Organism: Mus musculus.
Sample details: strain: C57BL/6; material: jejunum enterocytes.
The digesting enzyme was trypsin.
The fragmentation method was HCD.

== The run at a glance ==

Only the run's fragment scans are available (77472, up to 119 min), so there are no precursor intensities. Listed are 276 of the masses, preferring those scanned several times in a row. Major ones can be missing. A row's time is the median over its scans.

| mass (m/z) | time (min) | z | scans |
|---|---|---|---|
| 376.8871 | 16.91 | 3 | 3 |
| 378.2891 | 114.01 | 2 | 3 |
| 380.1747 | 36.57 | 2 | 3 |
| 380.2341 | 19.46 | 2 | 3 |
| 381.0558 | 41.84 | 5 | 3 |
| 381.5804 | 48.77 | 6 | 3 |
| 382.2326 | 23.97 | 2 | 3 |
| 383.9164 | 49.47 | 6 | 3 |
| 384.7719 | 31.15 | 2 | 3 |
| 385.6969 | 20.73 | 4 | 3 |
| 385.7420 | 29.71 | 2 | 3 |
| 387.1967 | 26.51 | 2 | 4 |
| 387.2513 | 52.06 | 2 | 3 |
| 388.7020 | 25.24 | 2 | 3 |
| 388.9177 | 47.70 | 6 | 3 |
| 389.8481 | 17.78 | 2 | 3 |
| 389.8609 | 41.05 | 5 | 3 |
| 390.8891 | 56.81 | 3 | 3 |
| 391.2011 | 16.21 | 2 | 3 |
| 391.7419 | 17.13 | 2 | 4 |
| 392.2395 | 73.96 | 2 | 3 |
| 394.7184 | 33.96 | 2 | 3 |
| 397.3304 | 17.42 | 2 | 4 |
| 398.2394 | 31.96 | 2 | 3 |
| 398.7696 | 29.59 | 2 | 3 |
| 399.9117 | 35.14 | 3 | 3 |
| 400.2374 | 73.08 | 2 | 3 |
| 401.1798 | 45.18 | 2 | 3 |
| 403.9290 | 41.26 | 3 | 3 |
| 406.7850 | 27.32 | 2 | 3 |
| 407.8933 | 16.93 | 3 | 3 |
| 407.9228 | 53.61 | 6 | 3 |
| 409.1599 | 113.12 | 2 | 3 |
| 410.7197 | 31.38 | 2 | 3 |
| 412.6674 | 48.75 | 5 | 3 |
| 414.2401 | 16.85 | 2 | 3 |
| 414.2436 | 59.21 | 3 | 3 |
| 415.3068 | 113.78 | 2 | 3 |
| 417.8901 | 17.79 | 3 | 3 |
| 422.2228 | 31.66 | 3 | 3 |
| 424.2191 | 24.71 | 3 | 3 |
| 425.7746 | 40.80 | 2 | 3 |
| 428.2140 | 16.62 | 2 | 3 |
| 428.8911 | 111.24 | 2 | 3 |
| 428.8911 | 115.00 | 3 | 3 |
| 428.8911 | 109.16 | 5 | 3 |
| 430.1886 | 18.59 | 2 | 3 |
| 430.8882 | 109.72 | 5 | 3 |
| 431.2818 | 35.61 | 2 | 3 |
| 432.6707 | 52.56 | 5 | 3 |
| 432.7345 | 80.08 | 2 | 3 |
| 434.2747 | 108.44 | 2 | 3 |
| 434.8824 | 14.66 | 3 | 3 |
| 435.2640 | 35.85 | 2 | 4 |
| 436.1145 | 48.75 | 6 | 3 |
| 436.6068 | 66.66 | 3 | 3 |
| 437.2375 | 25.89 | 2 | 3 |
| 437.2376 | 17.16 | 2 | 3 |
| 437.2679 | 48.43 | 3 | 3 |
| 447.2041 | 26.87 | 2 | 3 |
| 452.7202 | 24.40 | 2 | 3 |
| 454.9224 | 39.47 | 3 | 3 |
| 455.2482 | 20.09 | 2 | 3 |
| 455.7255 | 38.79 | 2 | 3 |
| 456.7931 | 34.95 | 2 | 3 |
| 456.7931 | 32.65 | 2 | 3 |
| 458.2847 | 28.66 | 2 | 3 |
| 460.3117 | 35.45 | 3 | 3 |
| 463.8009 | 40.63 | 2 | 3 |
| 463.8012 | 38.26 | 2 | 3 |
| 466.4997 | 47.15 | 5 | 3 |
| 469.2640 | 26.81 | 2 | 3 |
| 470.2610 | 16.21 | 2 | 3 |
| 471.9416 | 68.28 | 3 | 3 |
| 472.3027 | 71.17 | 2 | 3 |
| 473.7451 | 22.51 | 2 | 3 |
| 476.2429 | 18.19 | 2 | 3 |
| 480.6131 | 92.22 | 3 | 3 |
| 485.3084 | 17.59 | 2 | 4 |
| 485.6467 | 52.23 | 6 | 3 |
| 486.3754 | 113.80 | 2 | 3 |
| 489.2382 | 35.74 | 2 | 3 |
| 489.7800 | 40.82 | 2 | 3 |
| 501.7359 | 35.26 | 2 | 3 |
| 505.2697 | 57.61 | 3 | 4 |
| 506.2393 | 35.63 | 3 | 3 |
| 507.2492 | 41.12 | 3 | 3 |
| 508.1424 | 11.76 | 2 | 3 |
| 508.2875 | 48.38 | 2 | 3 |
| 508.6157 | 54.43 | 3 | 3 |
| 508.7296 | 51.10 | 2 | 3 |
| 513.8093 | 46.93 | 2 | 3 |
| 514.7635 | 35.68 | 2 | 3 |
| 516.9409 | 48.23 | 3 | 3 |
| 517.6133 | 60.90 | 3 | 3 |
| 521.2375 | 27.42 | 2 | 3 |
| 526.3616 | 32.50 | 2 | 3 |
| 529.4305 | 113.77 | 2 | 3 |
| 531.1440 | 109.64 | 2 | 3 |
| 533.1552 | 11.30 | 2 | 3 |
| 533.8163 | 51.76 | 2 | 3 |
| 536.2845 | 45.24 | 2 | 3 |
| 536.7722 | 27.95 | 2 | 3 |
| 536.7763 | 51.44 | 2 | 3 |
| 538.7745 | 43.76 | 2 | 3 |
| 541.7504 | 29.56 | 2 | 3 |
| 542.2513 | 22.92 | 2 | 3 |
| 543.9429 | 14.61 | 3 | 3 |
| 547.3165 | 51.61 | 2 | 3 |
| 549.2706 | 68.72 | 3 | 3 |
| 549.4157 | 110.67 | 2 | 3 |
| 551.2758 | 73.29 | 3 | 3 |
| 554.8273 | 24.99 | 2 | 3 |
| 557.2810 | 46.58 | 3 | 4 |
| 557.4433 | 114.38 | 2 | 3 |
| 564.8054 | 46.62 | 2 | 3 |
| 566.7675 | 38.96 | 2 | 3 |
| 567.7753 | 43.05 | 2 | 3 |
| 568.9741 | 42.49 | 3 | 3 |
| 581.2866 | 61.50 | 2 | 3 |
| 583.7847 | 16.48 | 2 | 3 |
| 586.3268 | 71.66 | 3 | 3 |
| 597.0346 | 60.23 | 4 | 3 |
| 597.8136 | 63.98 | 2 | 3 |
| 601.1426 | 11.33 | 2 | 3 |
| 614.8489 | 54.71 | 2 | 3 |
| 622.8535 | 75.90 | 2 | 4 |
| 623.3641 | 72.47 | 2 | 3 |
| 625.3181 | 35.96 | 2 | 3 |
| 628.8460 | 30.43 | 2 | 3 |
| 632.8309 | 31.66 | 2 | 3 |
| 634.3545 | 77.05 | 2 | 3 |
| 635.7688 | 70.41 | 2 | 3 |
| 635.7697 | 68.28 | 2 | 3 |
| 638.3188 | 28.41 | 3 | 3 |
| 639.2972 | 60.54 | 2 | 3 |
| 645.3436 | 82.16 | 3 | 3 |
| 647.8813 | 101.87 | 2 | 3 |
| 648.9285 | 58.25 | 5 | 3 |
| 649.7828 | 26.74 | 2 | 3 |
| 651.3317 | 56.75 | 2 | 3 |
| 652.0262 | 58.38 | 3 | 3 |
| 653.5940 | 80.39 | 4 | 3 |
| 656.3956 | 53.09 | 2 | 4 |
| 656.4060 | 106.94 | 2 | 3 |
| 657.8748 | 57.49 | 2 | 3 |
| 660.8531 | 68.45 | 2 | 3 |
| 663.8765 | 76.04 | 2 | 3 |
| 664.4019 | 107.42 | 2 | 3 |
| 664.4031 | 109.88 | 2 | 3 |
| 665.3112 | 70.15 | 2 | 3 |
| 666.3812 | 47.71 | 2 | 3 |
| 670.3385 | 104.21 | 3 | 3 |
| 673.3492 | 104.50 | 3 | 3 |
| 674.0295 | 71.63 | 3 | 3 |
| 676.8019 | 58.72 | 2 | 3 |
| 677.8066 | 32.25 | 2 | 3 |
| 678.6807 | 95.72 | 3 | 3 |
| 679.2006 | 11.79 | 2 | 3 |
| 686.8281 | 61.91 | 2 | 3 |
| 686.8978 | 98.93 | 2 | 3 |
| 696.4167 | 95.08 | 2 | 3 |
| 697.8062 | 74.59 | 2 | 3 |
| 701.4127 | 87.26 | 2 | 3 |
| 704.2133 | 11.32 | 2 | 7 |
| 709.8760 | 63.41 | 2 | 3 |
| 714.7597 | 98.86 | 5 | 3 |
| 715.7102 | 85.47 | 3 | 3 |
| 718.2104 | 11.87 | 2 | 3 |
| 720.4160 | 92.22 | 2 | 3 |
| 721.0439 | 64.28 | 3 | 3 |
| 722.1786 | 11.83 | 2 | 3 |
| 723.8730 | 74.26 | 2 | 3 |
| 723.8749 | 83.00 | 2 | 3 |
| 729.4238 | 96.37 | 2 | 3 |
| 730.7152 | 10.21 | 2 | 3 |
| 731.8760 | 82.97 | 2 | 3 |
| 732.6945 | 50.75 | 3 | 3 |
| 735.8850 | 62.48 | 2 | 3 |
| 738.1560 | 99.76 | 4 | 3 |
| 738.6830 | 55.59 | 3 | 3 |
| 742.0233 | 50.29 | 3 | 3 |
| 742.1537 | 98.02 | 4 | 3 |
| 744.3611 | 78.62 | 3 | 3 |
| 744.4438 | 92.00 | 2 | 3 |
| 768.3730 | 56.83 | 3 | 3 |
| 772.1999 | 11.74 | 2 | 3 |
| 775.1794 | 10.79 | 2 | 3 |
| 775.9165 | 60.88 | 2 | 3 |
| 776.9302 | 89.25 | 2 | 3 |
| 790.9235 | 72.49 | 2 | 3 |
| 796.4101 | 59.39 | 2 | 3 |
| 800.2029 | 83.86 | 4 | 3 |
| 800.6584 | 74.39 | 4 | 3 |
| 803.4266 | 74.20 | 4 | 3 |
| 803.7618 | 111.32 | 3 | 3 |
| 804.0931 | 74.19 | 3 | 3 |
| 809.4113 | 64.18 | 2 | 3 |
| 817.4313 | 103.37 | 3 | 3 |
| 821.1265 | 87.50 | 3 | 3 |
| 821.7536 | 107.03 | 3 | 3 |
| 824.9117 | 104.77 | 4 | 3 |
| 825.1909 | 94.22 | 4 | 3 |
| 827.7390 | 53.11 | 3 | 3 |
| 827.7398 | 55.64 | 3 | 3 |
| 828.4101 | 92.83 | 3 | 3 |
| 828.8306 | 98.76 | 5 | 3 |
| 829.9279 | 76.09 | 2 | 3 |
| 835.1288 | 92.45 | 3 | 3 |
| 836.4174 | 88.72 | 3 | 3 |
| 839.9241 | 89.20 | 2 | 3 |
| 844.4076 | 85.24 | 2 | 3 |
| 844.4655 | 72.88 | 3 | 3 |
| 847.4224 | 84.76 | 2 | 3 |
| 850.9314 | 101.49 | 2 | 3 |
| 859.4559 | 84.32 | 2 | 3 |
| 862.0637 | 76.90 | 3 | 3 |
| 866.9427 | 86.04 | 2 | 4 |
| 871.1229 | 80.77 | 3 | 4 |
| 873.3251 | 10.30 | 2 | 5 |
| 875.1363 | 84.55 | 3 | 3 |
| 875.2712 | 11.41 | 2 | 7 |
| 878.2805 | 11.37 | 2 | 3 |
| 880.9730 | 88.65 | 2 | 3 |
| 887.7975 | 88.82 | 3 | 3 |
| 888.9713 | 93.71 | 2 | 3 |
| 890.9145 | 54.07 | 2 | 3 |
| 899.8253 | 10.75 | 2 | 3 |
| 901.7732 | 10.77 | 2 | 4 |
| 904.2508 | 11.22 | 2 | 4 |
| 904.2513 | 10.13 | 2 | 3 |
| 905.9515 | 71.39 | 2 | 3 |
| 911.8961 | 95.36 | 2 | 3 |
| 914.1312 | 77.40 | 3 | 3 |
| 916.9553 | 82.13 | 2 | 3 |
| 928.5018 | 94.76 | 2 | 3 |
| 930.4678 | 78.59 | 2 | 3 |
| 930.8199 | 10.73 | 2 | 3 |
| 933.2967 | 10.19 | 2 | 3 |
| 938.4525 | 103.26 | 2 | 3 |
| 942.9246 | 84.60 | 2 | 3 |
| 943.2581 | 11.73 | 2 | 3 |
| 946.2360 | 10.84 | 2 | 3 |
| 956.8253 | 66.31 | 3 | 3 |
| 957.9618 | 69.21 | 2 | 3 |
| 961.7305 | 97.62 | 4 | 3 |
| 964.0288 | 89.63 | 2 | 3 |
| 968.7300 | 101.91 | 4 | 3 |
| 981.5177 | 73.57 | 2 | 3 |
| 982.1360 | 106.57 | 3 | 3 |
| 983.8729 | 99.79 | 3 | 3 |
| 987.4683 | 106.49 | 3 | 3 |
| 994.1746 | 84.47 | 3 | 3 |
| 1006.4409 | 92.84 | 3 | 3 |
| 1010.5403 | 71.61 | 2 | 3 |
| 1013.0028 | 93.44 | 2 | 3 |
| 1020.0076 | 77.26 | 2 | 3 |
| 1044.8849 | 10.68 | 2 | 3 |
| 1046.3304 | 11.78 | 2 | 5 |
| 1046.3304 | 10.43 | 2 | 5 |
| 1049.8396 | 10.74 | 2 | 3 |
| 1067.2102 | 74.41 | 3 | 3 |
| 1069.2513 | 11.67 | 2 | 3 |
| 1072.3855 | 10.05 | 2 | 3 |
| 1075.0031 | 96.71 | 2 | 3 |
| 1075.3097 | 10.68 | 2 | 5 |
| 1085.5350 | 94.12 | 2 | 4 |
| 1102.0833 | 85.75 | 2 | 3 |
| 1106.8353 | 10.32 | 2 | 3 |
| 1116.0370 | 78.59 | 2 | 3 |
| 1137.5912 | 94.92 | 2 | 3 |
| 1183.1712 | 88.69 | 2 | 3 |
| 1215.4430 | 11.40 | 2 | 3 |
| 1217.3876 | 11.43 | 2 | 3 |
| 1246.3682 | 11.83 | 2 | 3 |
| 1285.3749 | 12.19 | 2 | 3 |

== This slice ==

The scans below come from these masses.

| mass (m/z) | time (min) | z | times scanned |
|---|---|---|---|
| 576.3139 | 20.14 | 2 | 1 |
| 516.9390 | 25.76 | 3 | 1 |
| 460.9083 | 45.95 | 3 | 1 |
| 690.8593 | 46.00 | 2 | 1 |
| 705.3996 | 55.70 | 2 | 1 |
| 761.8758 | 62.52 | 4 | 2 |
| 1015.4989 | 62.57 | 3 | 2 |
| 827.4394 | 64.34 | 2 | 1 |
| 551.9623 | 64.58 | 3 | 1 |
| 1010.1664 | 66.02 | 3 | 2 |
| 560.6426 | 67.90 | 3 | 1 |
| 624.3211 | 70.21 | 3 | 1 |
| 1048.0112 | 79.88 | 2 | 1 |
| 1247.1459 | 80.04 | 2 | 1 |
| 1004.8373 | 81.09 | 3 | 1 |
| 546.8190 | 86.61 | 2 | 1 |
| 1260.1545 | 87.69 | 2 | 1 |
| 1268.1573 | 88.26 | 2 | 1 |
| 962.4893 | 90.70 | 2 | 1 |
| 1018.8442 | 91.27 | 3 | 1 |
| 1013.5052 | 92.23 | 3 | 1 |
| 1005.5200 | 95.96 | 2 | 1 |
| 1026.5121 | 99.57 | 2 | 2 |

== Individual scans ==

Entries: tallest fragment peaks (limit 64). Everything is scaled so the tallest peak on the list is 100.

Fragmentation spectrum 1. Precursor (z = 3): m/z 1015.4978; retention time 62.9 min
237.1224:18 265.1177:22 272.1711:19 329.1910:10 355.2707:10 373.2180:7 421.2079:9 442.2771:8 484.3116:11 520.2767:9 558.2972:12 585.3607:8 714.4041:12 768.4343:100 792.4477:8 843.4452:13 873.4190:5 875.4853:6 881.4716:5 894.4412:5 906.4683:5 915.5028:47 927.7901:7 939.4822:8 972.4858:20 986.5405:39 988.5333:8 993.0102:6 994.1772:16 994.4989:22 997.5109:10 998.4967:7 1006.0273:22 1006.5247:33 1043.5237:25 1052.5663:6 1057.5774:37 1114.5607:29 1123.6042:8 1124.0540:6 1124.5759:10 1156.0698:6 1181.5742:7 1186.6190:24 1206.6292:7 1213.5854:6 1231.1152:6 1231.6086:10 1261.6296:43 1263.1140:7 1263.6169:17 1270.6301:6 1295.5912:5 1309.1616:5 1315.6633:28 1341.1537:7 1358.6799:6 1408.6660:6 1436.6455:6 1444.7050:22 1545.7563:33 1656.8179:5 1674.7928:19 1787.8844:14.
Marked peaks:
272.17 → y2
329.19 → y3
442.28 → y4
792.45 → y7
939.48 → y8
1052.57 → y9
1123.60 → y10
1270.63 → y11
1156.07 → y21²⁺
1213.59 → y22²⁺
1263.11 → y23²⁺
1341.15 → y25²⁺
894.44 → y25³⁺
265.12 → b2
421.21 → b4
520.28 → b5
1436.65 → b14
875.49 → y8-CH4SO
1181.57 → y22-CH4SO²⁺
1231.12 → y23-CH4SO²⁺
1309.16 → y25-CH4SO²⁺
237.12 → a2
1408.67 → a14
1231.61 → y23-CH4SO²⁺ 13C
1263.62 → y23²⁺ 13C
Candidates:
#1 TYVGVVDGEKEGDSPQLM[Oxidation]AIM[Oxidation]NHVLGPR 99%

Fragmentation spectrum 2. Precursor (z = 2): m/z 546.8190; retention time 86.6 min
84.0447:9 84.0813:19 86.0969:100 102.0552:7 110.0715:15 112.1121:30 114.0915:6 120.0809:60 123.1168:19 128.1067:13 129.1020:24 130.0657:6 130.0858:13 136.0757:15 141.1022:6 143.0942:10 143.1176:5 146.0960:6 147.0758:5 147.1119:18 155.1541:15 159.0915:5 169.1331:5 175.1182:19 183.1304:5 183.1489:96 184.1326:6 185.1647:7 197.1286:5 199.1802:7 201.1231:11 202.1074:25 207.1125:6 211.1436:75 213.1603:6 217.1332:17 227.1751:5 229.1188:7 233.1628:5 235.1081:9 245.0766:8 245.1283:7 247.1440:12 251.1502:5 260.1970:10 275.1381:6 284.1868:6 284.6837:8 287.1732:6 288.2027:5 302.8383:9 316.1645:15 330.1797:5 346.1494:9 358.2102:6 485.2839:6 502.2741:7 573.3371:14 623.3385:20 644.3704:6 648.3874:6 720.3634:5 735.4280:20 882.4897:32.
Marked peaks:
147.11 → y1
260.20 → y2
648.39 → y6
735.43 → y7
882.49 → y8
211.14 → b2
358.21 → b3
720.36 → b7
129.10 → y1-H2O
130.09 → y1-NH3
112.11 → a1
183.15 → a2
199.18 → int(LL-CO)
201.12 → int(SL)
207.11 → int(FS-CO)
227.18 → int(LL)
235.11 → int(FS)
84.08 → immonium K-NH3
86.10 → immonium L/I
120.08 → immonium F
Candidates:
#1 [Delta:H(2)C(2)]-IAFSTSSLLK 85%
#2 another sequence or form 15%

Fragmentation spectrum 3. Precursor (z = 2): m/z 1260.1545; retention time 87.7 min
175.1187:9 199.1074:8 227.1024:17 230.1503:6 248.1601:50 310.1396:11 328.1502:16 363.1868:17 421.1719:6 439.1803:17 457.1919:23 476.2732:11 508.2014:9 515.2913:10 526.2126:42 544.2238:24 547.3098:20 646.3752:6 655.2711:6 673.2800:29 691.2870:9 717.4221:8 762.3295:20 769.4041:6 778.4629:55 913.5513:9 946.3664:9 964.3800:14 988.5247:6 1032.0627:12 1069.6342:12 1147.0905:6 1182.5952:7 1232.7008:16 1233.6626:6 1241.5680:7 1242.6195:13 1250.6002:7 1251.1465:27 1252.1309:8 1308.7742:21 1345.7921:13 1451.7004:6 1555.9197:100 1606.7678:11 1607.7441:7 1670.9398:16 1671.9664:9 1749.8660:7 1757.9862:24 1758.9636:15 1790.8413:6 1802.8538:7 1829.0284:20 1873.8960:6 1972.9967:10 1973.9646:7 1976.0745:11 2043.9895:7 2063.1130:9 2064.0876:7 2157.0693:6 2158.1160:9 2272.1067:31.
Marked peaks:
248.16 → y2
363.19 → y3
476.27 → y4
547.31 → y5
646.38 → y6
717.42 → y7
1069.63 → y10
1232.70 → y11
1345.79 → y12
1555.92 → y14
778.46 → y14²⁺
1670.94 → y15
1757.99 → y16
1829.03 → y17
1976.07 → y18
2063.11 → y19
1032.06 → y19²⁺
1147.09 → y21²⁺
227.10 → b2
328.15 → b3
457.19 → b4
544.22 → b5
691.29 → b6
762.33 → b7
964.38 → b9
1606.77 → b14
1973.00 → b18
230.15 → y2-H2O
310.14 → b3-H2O
439.18 → b4-H2O
526.21 → b5-H2O
673.28 → b6-H2O
946.37 → b9-H2O
199.11 → a2
1251.15 → prec-H2O²⁺
421.17 → int(FASD)
Candidates:
#1 [Delta:H(2)C(2)]-EATESFASDPILYRPVAVALDTK 90%

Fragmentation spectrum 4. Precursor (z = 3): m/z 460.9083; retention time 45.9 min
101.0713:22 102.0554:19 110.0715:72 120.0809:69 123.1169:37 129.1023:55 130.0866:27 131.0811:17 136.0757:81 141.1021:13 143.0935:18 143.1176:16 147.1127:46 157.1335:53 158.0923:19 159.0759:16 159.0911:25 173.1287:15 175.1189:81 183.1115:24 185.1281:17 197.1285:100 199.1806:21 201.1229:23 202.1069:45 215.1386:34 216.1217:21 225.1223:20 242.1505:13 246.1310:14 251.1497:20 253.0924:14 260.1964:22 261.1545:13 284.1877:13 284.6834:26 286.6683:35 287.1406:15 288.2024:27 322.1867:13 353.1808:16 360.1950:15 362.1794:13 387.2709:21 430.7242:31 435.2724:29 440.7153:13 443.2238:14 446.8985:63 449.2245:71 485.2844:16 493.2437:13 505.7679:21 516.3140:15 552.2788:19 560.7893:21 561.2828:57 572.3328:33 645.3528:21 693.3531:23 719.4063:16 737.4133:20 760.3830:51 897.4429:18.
Marked peaks:
175.12 → y1
288.20 → y2
387.27 → y3
516.31 → y4
645.35 → y5
760.38 → y6
897.44 → y7
449.22 → y7²⁺
505.77 → y8²⁺
158.09 → y1-NH3
440.72 → y7-NH3²⁺
560.79 → y9-H2O²⁺
561.28 → y9-NH3²⁺
225.12 → b2-H2O
353.18 → b3-H2O
102.06 → a1
215.14 → a2
101.07 → immonium Q
110.07 → immonium H
Candidates:
#1 ELQIHDEEVLR 99%

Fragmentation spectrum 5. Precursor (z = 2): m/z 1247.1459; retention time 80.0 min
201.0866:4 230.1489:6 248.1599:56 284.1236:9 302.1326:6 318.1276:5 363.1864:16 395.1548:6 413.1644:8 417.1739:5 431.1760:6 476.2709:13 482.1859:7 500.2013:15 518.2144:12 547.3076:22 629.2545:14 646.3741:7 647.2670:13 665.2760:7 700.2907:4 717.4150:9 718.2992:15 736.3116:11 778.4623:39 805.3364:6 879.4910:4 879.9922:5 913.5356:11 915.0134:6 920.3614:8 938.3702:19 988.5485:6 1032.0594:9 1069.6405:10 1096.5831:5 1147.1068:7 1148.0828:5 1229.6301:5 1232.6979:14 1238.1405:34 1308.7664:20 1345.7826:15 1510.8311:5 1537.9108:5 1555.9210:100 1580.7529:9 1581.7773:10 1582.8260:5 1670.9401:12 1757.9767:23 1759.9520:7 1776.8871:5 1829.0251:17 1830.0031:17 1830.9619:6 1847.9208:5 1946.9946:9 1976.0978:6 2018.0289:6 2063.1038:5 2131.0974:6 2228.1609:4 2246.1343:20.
Against scan 3, the neutral mass is about 26.02 Da lighter. Shared peaks include that scan's y14²⁺, y15, y16, y17, y18, y19, y19²⁺ and y21²⁺. Shifted by that mass: scan 3's b2 to 201.09, b3 to 302.13, b4 to 431.18, b5 to 518.21, b6 to 665.28.
Marked peaks:
248.16 → y2
363.19 → y3
476.27 → y4
547.31 → y5
646.37 → y6
717.42 → y7
913.54 → y9
1069.64 → y10
1232.70 → y11
1345.78 → y12
1555.92 → y14
778.46 → y14²⁺
1670.94 → y15
1757.98 → y16
879.49 → y16²⁺
1829.03 → y17
915.01 → y17²⁺
1976.10 → y18
988.55 → y18²⁺
2063.10 → y19
1032.06 → y19²⁺
1096.58 → y20²⁺
1147.11 → y21²⁺
201.09 → b2
302.13 → b3
431.18 → b4
518.21 → b5
665.28 → b6
736.31 → b7
938.37 → b9
1580.75 → b14
1776.89 → b16
1847.92 → b17
1946.99 → b18
2018.03 → b19
2131.10 → b20
2246.13 → b21
230.15 → y2-H2O
1537.91 → y14-H2O
284.12 → b3-H2O
413.16 → b4-H2O
500.20 → b5-H2O
647.27 → b6-H2O
718.30 → b7-H2O
805.34 → b8-H2O
920.36 → b9-H2O
1238.14 → prec-H2O²⁺
318.13 → int(TES)
879.99 → y16²⁺ 13C
Candidates:
#1 EATESFASDPILYRPVAVALDTK 99%

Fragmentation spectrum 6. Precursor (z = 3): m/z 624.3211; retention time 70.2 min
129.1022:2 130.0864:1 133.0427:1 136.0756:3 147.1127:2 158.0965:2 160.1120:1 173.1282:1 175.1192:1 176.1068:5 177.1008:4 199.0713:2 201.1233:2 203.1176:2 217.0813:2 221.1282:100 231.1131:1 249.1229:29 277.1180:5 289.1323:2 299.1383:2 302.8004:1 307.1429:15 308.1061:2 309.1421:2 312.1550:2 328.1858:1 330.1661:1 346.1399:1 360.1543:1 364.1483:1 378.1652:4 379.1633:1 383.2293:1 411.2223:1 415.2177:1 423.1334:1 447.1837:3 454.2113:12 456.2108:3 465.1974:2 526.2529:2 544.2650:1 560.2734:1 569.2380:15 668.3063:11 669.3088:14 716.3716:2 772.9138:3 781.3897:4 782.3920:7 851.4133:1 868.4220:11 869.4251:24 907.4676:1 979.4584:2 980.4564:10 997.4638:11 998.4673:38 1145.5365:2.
Marked peaks:
175.12 → y1
716.37 → y12²⁺
772.91 → y13²⁺
299.14 → a2
133.04 → immonium C(cam)
136.08 → immonium Y
Candidates:
#1 YYLC[Carbamidomethyl]LQLRDDIVSGR 60%
#2 another sequence or form 40%
Likely interfering peptide: TFESLVDFC[Carbamidomethyl]K, 2+, precursor 623.29. Ions: y1 147.11, b2 249.12, y2 307.14, b3 378.17, y3 454.21, b4 465.20, y4 569.24, y5 668.31, y6 781.39, y7 868.42, y8 997.46

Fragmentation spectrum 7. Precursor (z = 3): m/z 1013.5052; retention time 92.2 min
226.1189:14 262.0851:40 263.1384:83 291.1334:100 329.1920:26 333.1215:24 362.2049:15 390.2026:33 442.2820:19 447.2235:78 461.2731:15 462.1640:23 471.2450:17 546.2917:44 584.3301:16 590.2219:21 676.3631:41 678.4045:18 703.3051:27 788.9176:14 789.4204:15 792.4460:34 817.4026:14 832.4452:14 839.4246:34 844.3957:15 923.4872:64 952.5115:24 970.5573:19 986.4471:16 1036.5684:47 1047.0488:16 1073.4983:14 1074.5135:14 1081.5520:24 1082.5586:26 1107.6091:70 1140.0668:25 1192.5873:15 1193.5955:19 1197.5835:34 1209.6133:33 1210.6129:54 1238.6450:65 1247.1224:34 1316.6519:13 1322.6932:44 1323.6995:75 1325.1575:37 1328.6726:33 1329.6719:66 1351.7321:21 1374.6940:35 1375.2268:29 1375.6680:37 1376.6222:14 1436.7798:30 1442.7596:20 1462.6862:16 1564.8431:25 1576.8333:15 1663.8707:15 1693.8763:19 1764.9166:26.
Compared with scan 1, the neutral mass is about 5.98 Da lighter. Shared peaks include scan 1's y3, y4 and y7.
Marked peaks:
329.19 → y3
442.28 → y4
678.40 → y6
792.45 → y7
923.49 → y8
1036.57 → y9
1107.61 → y10
1238.65 → y11
1351.73 → y12
676.36 → y12²⁺
1576.83 → y14
788.92 → y14²⁺
1663.87 → y15
832.45 → y15²⁺
1047.05 → y19²⁺
1140.07 → y21²⁺
1197.58 → y22²⁺
1247.12 → y23²⁺
1325.16 → y25²⁺
1374.69 → y26²⁺
291.13 → b2
390.20 → b3
447.22 → b4
546.29 → b5
817.40 → b8
1462.69 → b14
844.40 → b16²⁺
1316.65 → y25-NH3²⁺
1375.67 → b26-NH3²⁺
263.14 → a2
362.20 → a3
226.12 → int(PQ)
789.42 → y14²⁺ 13C
Candidates:
#1 [Delta:H(2)C(2)]-TYVGVVDGEKEGDSPQLMAIMNHVLGPR 80%
#2 another sequence or form 20%

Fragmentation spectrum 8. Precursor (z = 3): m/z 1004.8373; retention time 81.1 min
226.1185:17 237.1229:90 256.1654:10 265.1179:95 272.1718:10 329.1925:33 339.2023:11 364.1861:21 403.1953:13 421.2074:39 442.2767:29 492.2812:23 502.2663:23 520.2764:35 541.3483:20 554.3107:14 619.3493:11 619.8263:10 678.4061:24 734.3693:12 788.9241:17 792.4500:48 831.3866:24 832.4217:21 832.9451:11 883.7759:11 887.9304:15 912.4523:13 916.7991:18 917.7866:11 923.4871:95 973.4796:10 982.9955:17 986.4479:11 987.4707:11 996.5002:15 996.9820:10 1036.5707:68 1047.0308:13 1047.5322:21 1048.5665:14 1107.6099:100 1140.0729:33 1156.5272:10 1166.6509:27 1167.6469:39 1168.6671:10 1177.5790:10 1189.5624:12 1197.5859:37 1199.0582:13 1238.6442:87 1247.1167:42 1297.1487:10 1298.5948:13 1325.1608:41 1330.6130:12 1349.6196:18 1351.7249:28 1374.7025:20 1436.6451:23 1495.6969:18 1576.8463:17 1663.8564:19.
Relative to scan 1, the neutral mass is about 31.98 Da lighter. The peaks in common include that scan's b2, b4, b5, b14, y2, y3, y4 and y7. Shifted by that mass, divided by the ion's charge: scan 1's y11 to 1238.64, y21²⁺ to 1140.07, y22²⁺ to 1197.59, y23²⁺ to 1247.12, y25²⁺ to 1325.16.
Marked peaks:
272.17 → y2
329.19 → y3
442.28 → y4
541.35 → y5
678.41 → y6
792.45 → y7
923.49 → y8
1036.57 → y9
1107.61 → y10
554.31 → y10²⁺
1238.64 → y11
619.83 → y11²⁺
1351.72 → y12
1576.85 → y14
788.92 → y14²⁺
1663.86 → y15
983.00 → y18²⁺
1047.03 → y19²⁺
1140.07 → y21²⁺
1197.59 → y22²⁺
1247.12 → y23²⁺
1325.16 → y25²⁺
883.78 → y25³⁺
1374.70 → y26²⁺
916.80 → y26³⁺
265.12 → b2
364.19 → b3
421.21 → b4
520.28 → b5
619.35 → b6
734.37 → b7
1177.58 → b11
1349.62 → b13
1436.65 → b14
831.39 → b16²⁺
887.93 → b17²⁺
403.20 → b4-H2O
502.27 → b5-H2O
237.12 → a2
492.28 → a5
226.12 → int(PQ)
256.17 → int(VGV)
339.20 → int(PQL)
1047.53 → y19²⁺ 13C
Candidates:
#1 TYVGVVDGEKEGDSPQLMAIMNHVLGPR 99%

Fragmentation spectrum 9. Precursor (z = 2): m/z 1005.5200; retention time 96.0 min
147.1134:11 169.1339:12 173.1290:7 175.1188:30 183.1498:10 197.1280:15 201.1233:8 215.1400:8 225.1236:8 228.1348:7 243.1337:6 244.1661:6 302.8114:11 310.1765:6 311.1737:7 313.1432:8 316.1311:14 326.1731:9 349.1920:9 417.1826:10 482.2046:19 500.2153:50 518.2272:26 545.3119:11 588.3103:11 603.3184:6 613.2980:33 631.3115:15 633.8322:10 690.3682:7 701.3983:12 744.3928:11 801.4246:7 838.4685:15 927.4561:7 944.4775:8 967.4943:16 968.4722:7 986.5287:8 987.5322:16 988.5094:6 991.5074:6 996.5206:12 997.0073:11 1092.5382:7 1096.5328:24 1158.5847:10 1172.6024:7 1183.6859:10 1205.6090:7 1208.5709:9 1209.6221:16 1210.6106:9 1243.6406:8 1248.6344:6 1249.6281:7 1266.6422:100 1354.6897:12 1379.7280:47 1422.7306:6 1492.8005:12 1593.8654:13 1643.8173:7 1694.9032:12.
Marked peaks:
175.12 → y1
588.31 → y5
701.40 → y6
838.47 → y7
967.49 → y8
1096.53 → y9
1209.62 → y10
1266.64 → y11
633.83 → y11²⁺
1379.73 → y12
690.37 → y12²⁺
1492.80 → y13
1593.87 → y14
1694.90 → y15
316.13 → b2
417.18 → b3
518.23 → b4
631.31 → b5
744.39 → b6
801.42 → b7
1172.60 → b10
1422.73 → b12
1248.63 → y11-H2O
1249.63 → y11-NH3
500.22 → b4-H2O
613.30 → b5-H2O
603.32 → a5
996.52 → prec-H2O²⁺
997.01 → prec-NH3²⁺
197.13 → int(TL-H2O)
215.14 → int(TL)
225.12 → int(LE-H2O)
228.13 → int(LN)
243.13 → int(LE)
Candidates:
#1 [Acetyl]-IC[Carbamidomethyl]TTLIGLEEHLNALDR 90%

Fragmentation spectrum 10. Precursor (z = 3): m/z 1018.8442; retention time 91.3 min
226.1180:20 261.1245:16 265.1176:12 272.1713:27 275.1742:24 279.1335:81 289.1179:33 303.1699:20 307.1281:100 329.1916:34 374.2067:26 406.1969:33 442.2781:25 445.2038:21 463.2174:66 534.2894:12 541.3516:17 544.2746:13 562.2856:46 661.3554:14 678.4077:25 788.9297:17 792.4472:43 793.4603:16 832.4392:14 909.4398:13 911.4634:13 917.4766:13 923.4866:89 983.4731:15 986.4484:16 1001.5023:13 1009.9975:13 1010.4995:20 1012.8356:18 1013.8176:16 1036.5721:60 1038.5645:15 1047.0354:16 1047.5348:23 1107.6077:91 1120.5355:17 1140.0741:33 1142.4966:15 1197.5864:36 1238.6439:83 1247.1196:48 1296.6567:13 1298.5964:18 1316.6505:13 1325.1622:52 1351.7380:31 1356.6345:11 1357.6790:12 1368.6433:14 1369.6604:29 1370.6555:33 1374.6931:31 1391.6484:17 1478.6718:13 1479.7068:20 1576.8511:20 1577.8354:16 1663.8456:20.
Against scan 8, the neutral mass is about 42.02 Da heavier. The peaks in common include scan 8's y14²⁺, y15, y19²⁺, y21²⁺, y22²⁺, y23²⁺, y25²⁺ and y26²⁺. Shifted by that mass: scan 8's b3 to 406.20, b4 to 463.22, b5 to 562.29, b6 to 661.36, b13 to 1391.65.
Marked peaks:
272.17 → y2
329.19 → y3
442.28 → y4
541.35 → y5
678.41 → y6
792.45 → y7
923.49 → y8
1036.57 → y9
1107.61 → y10
1238.64 → y11
1351.74 → y12
1576.85 → y14
788.93 → y14²⁺
1663.85 → y15
832.44 → y15²⁺
1047.04 → y19²⁺
1140.07 → y21²⁺
1197.59 → y22²⁺
1247.12 → y23²⁺
1296.66 → y24²⁺
1325.16 → y25²⁺
1374.69 → y26²⁺
307.13 → b2
406.20 → b3
463.22 → b4
562.29 → b5
661.36 → b6
1391.65 → b13
1478.67 → b14
1316.65 → y25-NH3²⁺
289.12 → b2-H2O
445.20 → b4-H2O
544.27 → b5-H2O
1298.60 → b24-NH3²⁺
279.13 → a2
534.29 → a5
1012.84 → prec-H2O³⁺
226.12 → int(PQ)
1047.53 → y19²⁺ 13C
Candidates:
#1 [Acetyl]-TYVGVVDGEKEGDSPQLMAIMNHVLGPR 85%
#2 another sequence or form 15%

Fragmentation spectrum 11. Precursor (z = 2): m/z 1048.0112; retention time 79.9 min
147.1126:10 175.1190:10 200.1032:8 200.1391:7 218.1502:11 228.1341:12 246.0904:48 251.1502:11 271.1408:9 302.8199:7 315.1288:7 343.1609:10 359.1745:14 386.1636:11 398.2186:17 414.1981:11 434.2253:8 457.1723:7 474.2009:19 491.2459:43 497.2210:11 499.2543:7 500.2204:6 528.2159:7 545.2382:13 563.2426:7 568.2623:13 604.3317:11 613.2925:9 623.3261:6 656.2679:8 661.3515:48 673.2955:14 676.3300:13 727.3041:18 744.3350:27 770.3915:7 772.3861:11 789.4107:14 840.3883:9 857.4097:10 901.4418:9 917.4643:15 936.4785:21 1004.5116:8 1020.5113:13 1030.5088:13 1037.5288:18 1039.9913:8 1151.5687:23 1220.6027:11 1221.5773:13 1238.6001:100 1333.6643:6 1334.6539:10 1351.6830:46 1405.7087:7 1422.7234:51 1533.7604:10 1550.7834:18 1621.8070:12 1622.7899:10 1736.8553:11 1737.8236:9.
Marked peaks:
147.11 → y1
218.15 → y2
434.23 → y4
491.25 → y5
604.33 → y6
661.35 → y7
789.41 → y8
936.48 → y9
1037.53 → y10
1151.57 → y11
1238.60 → y12
1351.68 → y13
1422.72 → y14
1550.78 → y15
1621.81 → y16
1736.86 → y17
246.09 → b2
359.17 → b3
474.20 → b4
545.24 → b5
673.30 → b6
744.34 → b7
200.14 → y2-H2O
772.39 → y8-NH3
1221.58 → y12-NH3
1333.66 → y13-H2O
1334.65 → y13-NH3
1533.76 → y15-NH3
457.17 → b4-NH3
528.22 → b5-NH3
656.27 → b6-NH3
727.30 → b7-NH3
840.39 → b8-NH3
200.10 → int(AQ)
228.13 → int(NL)
271.14 → int(AQA)
315.13 → int(DAQ)
343.16 → int(NLD)
386.16 → int(DAQA)
414.20 → int(NLDA)
Candidates:
#1 MNLDAQAISNTFQGLGSEAK 99%

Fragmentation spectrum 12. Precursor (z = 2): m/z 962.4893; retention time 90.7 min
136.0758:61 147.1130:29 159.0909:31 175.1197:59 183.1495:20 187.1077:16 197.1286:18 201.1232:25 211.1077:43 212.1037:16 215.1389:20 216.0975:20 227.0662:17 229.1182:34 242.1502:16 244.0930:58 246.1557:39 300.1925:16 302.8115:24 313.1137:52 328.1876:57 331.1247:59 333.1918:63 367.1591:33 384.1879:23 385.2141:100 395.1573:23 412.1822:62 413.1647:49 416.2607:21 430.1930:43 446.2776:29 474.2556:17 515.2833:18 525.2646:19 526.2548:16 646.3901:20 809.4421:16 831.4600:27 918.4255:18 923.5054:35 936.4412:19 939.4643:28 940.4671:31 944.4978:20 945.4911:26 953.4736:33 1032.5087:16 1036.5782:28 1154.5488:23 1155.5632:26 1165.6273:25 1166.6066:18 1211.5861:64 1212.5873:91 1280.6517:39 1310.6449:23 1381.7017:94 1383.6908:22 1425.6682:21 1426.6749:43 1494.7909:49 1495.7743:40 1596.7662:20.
Marked peaks:
147.11 → y1
333.19 → y2
446.28 → y3
646.39 → y5
923.51 → y7
1036.58 → y8
1165.63 → y9
1280.65 → y10
1381.70 → y11
1494.79 → y12
244.09 → b2
331.12 → b3
430.19 → b4
227.07 → b2-NH3
313.11 → b3-H2O
412.18 → b4-H2O
413.16 → b4-NH3
525.26 → b5-H2O
526.25 → b5-NH3
216.10 → a2
187.11 → int(SV)
197.13 → int(IT-H2O)
201.12 → int(SL)
215.14 → int(IT)
300.19 → int(SVI)
136.08 → immonium Y
159.09 → immonium W
Candidates:
#1 QDSVITDEINYSLIWK 99%

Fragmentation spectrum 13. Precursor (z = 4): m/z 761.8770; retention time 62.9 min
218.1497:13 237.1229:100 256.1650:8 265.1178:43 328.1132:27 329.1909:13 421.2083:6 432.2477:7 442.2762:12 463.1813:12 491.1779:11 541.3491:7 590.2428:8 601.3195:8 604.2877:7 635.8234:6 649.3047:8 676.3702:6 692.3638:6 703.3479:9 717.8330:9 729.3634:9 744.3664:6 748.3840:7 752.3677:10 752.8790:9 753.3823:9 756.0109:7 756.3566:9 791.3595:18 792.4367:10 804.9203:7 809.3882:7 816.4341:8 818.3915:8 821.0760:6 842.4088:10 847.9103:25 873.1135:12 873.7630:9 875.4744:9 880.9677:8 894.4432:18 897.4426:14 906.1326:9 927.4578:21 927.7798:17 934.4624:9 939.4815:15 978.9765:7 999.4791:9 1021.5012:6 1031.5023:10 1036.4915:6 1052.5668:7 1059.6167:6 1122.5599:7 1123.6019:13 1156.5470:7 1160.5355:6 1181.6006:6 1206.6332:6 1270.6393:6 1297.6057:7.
Same neutral mass as scan 1, in a different charge state and at about the same time. Recurring here: scan 1's b4, y3, y4, y8, y9, y10, y11 and y25³⁺.
Marked peaks:
329.19 → y3
442.28 → y4
541.35 → y5
939.48 → y8
1052.57 → y9
1123.60 → y10
1270.64 → y11
635.82 → y11²⁺
692.36 → y12²⁺
804.92 → y14²⁺
934.46 → y17²⁺
809.39 → y22³⁺
842.41 → y23³⁺
894.44 → y25³⁺
927.46 → y26³⁺
265.12 → b2
421.21 → b4
1206.63 → y11-CH4SO
897.44 → y16-NH3²⁺
1031.50 → b10-NH3
1160.54 → b11-NH3
237.12 → a2
256.17 → int(VGV)
Candidates:
#1 TYVGVVDGEKEGDSPQLM[Oxidation]AIM[Oxidation]NHVLGPR 99%

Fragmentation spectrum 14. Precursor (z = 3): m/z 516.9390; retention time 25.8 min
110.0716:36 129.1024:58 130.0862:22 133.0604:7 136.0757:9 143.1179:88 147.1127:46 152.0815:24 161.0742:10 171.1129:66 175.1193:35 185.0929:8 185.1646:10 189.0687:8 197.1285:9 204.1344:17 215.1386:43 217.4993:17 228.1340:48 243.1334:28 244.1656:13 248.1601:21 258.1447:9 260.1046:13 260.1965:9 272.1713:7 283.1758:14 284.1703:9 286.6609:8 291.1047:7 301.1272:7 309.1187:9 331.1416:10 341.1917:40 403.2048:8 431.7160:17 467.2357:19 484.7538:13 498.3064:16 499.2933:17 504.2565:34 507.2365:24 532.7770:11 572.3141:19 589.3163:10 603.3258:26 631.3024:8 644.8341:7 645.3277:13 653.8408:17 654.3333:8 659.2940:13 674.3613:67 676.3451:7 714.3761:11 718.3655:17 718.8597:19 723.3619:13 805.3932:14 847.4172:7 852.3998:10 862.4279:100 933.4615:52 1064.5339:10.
Marked peaks:
147.11 → y1
284.17 → y2
1064.53 → y9
532.78 → y9²⁺
589.32 → y10²⁺
653.84 → y11²⁺
718.37 → y12²⁺
243.13 → b2
129.10 → y1-H2O
130.09 → y1-NH3
644.83 → y11-H2O²⁺
645.33 → y11-NH3²⁺
215.14 → a2
110.07 → immonium H
Candidates:
#1 IEELGSELKEHHK 99%

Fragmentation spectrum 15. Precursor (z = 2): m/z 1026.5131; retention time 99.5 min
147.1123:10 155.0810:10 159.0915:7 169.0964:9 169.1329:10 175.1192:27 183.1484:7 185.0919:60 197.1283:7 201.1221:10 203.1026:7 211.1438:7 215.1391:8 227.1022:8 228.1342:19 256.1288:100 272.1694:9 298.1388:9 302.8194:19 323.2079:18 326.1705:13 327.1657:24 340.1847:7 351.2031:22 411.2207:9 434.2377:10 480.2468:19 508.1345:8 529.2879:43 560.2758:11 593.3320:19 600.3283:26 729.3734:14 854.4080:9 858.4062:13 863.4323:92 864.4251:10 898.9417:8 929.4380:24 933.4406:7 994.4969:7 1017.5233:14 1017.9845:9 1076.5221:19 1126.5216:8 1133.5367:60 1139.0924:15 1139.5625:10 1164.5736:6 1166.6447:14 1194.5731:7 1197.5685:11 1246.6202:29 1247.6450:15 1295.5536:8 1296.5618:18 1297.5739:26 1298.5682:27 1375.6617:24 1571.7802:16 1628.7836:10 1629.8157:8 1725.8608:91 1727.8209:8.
Marked peaks:
175.12 → y1
529.29 → y4
600.33 → y5
729.37 → y6
858.41 → y7
929.44 → y8
1076.52 → y9
1133.54 → y10
1246.62 → y11
1375.66 → y12
1571.78 → y14
1725.86 → y16
863.43 → y16²⁺
898.94 → y17²⁺
185.09 → b2
256.13 → b3
327.17 → b4
560.28 → b7-H2O
228.13 → a3
155.08 → int(PG)
169.10 → int(AP)
169.13 → int(PV-CO)
197.13 → int(PV)
298.14 → int(EAP)
326.17 → int(PVE)
351.20 → int(PGPV)
480.25 → int(PGPVE)
593.33 → int(PGPVEL)
159.09 → immonium W
Candidates:
#1 [Acetyl]-AAAAPGPVELGFAEEAPAWR 99%

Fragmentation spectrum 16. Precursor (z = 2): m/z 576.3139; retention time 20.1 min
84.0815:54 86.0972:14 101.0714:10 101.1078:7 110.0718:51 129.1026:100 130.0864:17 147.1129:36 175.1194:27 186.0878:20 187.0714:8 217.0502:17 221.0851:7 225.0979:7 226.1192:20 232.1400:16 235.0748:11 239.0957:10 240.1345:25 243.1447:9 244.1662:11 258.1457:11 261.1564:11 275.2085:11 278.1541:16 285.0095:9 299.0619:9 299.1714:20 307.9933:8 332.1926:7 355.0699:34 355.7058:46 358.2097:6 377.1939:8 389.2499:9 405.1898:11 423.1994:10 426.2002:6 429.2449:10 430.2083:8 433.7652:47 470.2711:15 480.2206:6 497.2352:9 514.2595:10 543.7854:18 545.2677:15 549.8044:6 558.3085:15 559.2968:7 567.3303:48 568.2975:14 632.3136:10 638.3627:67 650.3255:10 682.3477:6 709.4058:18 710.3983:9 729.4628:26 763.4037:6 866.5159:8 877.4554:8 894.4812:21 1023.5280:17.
Marked peaks:
175.12 → y1
470.27 → y4
638.36 → y6
709.41 → y7
894.48 → y9
1023.53 → y10
258.15 → b2
514.26 → b5
682.35 → b7
877.46 → y9-NH3
240.13 → b2-H2O
426.20 → b4-NH3
497.24 → b5-NH3
101.11 → a1
84.08 → immonium K-NH3
101.07 → immonium Q
Candidates:
#1 KEGQAPAPPTR 99%

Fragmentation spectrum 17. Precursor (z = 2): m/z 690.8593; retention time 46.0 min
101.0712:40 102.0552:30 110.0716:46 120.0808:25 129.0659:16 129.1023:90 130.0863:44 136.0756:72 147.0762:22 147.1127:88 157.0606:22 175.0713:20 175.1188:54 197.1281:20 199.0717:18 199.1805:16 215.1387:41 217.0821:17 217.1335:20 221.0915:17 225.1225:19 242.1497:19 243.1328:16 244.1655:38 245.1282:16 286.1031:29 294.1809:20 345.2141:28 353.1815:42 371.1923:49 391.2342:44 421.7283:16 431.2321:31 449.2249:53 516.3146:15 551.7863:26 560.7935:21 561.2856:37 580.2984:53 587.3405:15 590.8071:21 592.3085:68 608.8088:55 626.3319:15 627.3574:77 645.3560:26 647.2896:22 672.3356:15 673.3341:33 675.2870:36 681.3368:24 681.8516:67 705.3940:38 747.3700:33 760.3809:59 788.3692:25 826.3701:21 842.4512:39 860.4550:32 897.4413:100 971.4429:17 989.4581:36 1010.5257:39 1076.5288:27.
Same neutral mass as scan 4, at another charge and at about the same time. Shared peaks include scan 4's y1, y4, y5, y6, y7 and y7²⁺.
Marked peaks:
175.12 → y1
516.31 → y4
645.36 → y5
760.38 → y6
897.44 → y7
449.22 → y7²⁺
1010.53 → y8
626.33 → y10²⁺
243.13 → b2
371.19 → b3
560.79 → y9-H2O²⁺
561.29 → y9-NH3²⁺
225.12 → b2-H2O
353.18 → b3-H2O
102.06 → a1
215.14 → a2
681.85 → prec-H2O²⁺
101.07 → immonium Q
110.07 → immonium H
Candidates:
#1 ELQIHDEEVLR 99%

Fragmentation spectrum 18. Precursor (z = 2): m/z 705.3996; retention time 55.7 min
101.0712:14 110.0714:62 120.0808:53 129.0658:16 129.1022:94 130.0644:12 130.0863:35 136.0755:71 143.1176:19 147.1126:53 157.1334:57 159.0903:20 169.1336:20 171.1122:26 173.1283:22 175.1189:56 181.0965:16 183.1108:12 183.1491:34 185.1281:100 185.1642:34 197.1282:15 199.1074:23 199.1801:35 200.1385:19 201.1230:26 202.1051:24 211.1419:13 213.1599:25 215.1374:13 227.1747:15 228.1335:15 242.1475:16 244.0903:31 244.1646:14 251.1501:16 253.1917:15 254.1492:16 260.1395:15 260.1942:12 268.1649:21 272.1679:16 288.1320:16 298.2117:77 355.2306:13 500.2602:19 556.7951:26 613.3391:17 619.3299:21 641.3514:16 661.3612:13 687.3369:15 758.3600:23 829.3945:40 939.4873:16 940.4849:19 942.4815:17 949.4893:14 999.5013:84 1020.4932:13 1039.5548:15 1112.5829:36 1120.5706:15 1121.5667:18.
Marked peaks:
147.11 → y1
260.19 → y2
758.36 → y6
829.39 → y7
942.48 → y8
999.50 → y9
1112.58 → y10
556.80 → y10²⁺
613.34 → y11²⁺
185.13 → b2
298.21 → b3
129.10 → y1-H2O
130.09 → y1-NH3
661.36 → y12-NH3²⁺
157.13 → a2
242.15 → int(GLA)
355.23 → int(LGLA)
110.07 → immonium H
Candidates:
#1 ALLLGLAC[Carbamidomethyl]NHSLK 99%

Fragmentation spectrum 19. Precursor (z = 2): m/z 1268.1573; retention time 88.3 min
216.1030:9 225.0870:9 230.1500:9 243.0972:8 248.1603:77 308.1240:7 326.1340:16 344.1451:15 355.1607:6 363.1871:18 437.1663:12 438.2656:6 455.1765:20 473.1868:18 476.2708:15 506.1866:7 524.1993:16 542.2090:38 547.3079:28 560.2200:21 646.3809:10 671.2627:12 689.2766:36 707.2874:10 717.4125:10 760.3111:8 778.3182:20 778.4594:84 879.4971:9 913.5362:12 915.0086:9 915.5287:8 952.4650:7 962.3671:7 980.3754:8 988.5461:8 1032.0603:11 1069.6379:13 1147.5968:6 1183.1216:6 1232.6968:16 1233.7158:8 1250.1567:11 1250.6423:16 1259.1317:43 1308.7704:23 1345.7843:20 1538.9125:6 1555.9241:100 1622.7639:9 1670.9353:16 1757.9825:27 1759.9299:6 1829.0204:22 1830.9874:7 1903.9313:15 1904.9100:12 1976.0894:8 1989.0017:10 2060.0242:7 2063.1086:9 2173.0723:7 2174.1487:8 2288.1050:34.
Compared with scan 5, this peptide measures about 42.02 Da heavier. The peaks in common include scan 5's y16, y16²⁺, y17, y17²⁺, y18, y18²⁺, y19 and y19²⁺. Shifted by that mass: that scan's b4 to 473.19, b6 to 707.29, b7 to 778.32, b9 to 980.38, b14 to 1622.76.
Marked peaks:
248.16 → y2
363.19 → y3
476.27 → y4
547.31 → y5
646.38 → y6
717.41 → y7
913.54 → y9
1069.64 → y10
1232.70 → y11
1345.78 → y12
1555.92 → y14
778.46 → y14²⁺
1670.94 → y15
1757.98 → y16
879.50 → y16²⁺
1829.02 → y17
915.01 → y17²⁺
1976.09 → y18
988.55 → y18²⁺
2063.11 → y19
1032.06 → y19²⁺
243.10 → b2
344.15 → b3
473.19 → b4
560.22 → b5
707.29 → b6
778.32 → b7
980.38 → b9
1622.76 → b14
1989.00 → b18
2060.02 → b19
230.15 → y2-H2O
1538.91 → y14-NH3
2174.15 → y20-H2O
225.09 → b2-H2O
326.13 → b3-H2O
455.18 → b4-H2O
542.21 → b5-H2O
689.28 → b6-H2O
760.31 → b7-H2O
962.37 → b9-H2O
1259.13 → prec-H2O²⁺
Candidates:
#1 [Acetyl]-EATESFASDPILYRPVAVALDTK 90%

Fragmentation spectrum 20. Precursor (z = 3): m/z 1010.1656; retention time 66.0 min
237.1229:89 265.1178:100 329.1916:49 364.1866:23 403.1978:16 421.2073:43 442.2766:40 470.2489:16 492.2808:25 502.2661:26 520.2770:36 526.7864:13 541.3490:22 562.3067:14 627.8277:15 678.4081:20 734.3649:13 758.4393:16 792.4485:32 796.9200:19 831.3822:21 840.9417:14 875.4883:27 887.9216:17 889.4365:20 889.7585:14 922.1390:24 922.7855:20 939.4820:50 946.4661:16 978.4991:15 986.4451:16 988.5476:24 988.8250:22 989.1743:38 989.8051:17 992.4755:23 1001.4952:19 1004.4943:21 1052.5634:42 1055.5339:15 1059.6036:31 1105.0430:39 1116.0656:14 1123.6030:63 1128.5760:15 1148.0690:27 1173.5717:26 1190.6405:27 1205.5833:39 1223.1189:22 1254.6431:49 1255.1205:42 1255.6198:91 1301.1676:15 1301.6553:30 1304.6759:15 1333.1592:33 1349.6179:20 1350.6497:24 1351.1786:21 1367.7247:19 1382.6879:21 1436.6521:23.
Compared with scan 1, this peptide measures about 16.00 Da lighter. The peaks in common include that scan's b5, b14, y3, y4, y7, y8, y9 and y10. Shifted by that mass, divided by the ion's charge: scan 1's y11 to 1254.64, y21²⁺ to 1148.07, y22²⁺ to 1205.58, y23²⁺ to 1255.12, y25²⁺ to 1333.16.
Marked peaks:
329.19 → y3
442.28 → y4
541.35 → y5
678.41 → y6
792.45 → y7
939.48 → y8
470.25 → y8²⁺
1052.56 → y9
526.79 → y9²⁺
1123.60 → y10
562.31 → y10²⁺
1254.64 → y11
627.83 → y11²⁺
1367.72 → y12
796.92 → y14²⁺
1148.07 → y21²⁺
1205.58 → y22²⁺
1255.12 → y23²⁺
1333.16 → y25²⁺
1382.69 → y26²⁺
265.12 → b2
364.19 → b3
421.21 → b4
520.28 → b5
734.36 → b7
1349.62 → b13
1436.65 → b14
831.38 → b16²⁺
887.92 → b17²⁺
1350.65 → b25²⁺
875.49 → y8-CH4SO
1059.60 → y10-CH4SO
1190.64 → y11-CH4SO
889.44 → y16-NH3²⁺
1116.07 → y21-CH4SO²⁺
1173.57 → y22-CH4SO²⁺
1223.12 → y23-CH4SO²⁺
403.20 → b4-H2O
502.27 → b5-H2O
237.12 → a2
492.28 → a5
1004.49 → prec-NH3³⁺
1255.62 → y23²⁺ 13C
Candidates:
#1 TYVGVVDGEKEGDSPQLMAIM[Oxidation]NHVLGPR 99%

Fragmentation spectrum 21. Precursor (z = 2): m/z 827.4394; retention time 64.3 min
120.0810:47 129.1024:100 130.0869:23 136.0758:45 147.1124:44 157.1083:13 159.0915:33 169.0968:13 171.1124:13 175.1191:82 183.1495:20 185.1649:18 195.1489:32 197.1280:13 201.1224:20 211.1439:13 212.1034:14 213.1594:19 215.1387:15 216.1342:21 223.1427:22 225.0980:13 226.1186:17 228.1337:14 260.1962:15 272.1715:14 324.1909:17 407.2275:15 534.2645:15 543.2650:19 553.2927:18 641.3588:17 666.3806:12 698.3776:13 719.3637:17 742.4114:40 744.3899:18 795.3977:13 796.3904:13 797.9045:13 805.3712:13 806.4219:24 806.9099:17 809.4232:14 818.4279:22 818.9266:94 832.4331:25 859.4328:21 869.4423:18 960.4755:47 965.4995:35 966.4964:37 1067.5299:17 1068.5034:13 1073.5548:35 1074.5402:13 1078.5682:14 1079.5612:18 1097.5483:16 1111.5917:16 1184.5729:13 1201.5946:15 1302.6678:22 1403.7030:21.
Marked peaks:
175.12 → y1
1111.59 → y11
543.27 → b4
1067.53 → b10
534.26 → b10²⁺
157.11 → y1-H2O
698.38 → y6-H2O
818.43 → prec-H2O²⁺
818.93 → prec-NH3²⁺
226.12 → int(AGP)
159.09 → immonium W
Candidates:
#1 RWAEGAGPLEVLAER 60%
#2 another sequence or form 40%

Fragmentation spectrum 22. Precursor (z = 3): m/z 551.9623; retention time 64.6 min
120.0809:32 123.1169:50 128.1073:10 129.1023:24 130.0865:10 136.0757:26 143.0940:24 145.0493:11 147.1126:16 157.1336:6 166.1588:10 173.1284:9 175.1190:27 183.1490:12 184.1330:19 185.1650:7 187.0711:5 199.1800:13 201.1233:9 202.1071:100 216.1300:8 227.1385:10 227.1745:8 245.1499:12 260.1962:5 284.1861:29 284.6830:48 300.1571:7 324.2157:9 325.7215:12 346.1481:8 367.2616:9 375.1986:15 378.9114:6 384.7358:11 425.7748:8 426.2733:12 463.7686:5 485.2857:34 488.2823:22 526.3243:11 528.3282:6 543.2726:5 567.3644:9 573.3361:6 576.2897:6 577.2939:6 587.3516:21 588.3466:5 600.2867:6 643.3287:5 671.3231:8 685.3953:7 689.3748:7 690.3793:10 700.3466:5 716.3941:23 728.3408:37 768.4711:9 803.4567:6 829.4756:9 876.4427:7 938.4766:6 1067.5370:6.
Marked peaks:
175.12 → y1
375.20 → y3
488.28 → y4
587.35 → y5
716.39 → y6
829.48 → y7
463.77 → y8²⁺
543.27 → b4
600.29 → b5
671.32 → b6
728.34 → b7
938.48 → b9
1067.54 → b10
643.33 → a6
Candidates:
#1 RWAEGAGPLEVLAER 99%

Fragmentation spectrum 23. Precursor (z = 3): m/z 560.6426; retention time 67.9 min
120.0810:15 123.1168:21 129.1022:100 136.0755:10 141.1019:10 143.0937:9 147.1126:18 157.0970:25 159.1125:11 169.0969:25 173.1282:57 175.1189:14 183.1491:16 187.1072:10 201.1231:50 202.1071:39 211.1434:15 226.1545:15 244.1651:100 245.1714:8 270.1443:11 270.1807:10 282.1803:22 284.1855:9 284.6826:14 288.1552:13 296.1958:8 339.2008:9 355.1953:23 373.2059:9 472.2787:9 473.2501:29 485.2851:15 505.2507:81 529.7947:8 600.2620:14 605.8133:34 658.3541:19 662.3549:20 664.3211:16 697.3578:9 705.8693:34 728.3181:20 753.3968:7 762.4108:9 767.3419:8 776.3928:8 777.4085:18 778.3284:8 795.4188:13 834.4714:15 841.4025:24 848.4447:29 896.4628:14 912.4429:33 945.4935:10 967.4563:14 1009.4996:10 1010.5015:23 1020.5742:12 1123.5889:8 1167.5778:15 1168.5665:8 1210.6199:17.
Marked peaks:
147.11 → y1
244.17 → y2
373.21 → y3
187.11 → y3²⁺
472.28 → y4
658.35 → y5
795.42 → y6
896.46 → y7
1010.50 → y8
1123.59 → y9
1210.62 → y10
605.81 → y10²⁺
662.35 → y11²⁺
705.87 → y12²⁺
762.41 → y13²⁺
157.10 → b2
270.18 → b3
226.15 → y2-H2O
355.20 → y3-H2O
777.41 → y6-H2O
697.36 → y12-NH3²⁺
339.20 → b4-H2O
129.10 → a2
173.13 → int(IS-CO)
201.12 → int(IS)
270.14 → int(SLS-H2O)
288.16 → int(SLS)
Candidates:
#1 GVISLSLNTHWVEPK 99%

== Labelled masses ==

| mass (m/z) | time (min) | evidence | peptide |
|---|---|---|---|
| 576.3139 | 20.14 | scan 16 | KEGQAPAPPTR |
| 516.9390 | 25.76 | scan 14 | IEELGSELKEHHK |
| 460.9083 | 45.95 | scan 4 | ELQIHDEEVLR |
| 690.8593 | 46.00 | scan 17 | ELQIHDEEVLR |
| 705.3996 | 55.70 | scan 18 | ALLLGLAC[Carbamidomethyl]NHSLK |
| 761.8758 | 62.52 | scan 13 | TYVGVVDGEKEGDSPQLM[Oxidation]AIM[Oxidation]NHVLGPR |
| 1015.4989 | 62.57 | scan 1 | TYVGVVDGEKEGDSPQLM[Oxidation]AIM[Oxidation]NHVLGPR |
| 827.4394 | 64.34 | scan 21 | RWAEGAGPLEVLAER (uncertain) |
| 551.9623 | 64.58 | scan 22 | RWAEGAGPLEVLAER |
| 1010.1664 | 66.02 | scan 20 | TYVGVVDGEKEGDSPQLMAIM[Oxidation]NHVLGPR |
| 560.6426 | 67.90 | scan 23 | GVISLSLNTHWVEPK |
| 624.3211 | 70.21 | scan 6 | YYLC[Carbamidomethyl]LQLRDDIVSGR (uncertain) |
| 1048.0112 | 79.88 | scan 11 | MNLDAQAISNTFQGLGSEAK |
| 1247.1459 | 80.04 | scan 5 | EATESFASDPILYRPVAVALDTK |
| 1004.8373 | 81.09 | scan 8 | TYVGVVDGEKEGDSPQLMAIMNHVLGPR |
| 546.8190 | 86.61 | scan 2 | [Delta:H(2)C(2)]-IAFSTSSLLK |
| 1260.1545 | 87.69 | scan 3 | [Delta:H(2)C(2)]-EATESFASDPILYRPVAVALDTK |
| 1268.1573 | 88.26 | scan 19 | [Acetyl]-EATESFASDPILYRPVAVALDTK |
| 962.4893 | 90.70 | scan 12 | QDSVITDEINYSLIWK |
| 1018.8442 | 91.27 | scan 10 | [Acetyl]-TYVGVVDGEKEGDSPQLMAIMNHVLGPR |
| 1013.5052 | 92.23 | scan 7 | [Delta:H(2)C(2)]-TYVGVVDGEKEGDSPQLMAIMNHVLGPR (uncertain) |
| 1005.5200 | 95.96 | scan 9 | [Acetyl]-IC[Carbamidomethyl]TTLIGLEEHLNALDR |
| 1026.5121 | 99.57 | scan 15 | [Acetyl]-AAAAPGPVELGFAEEAPAWR |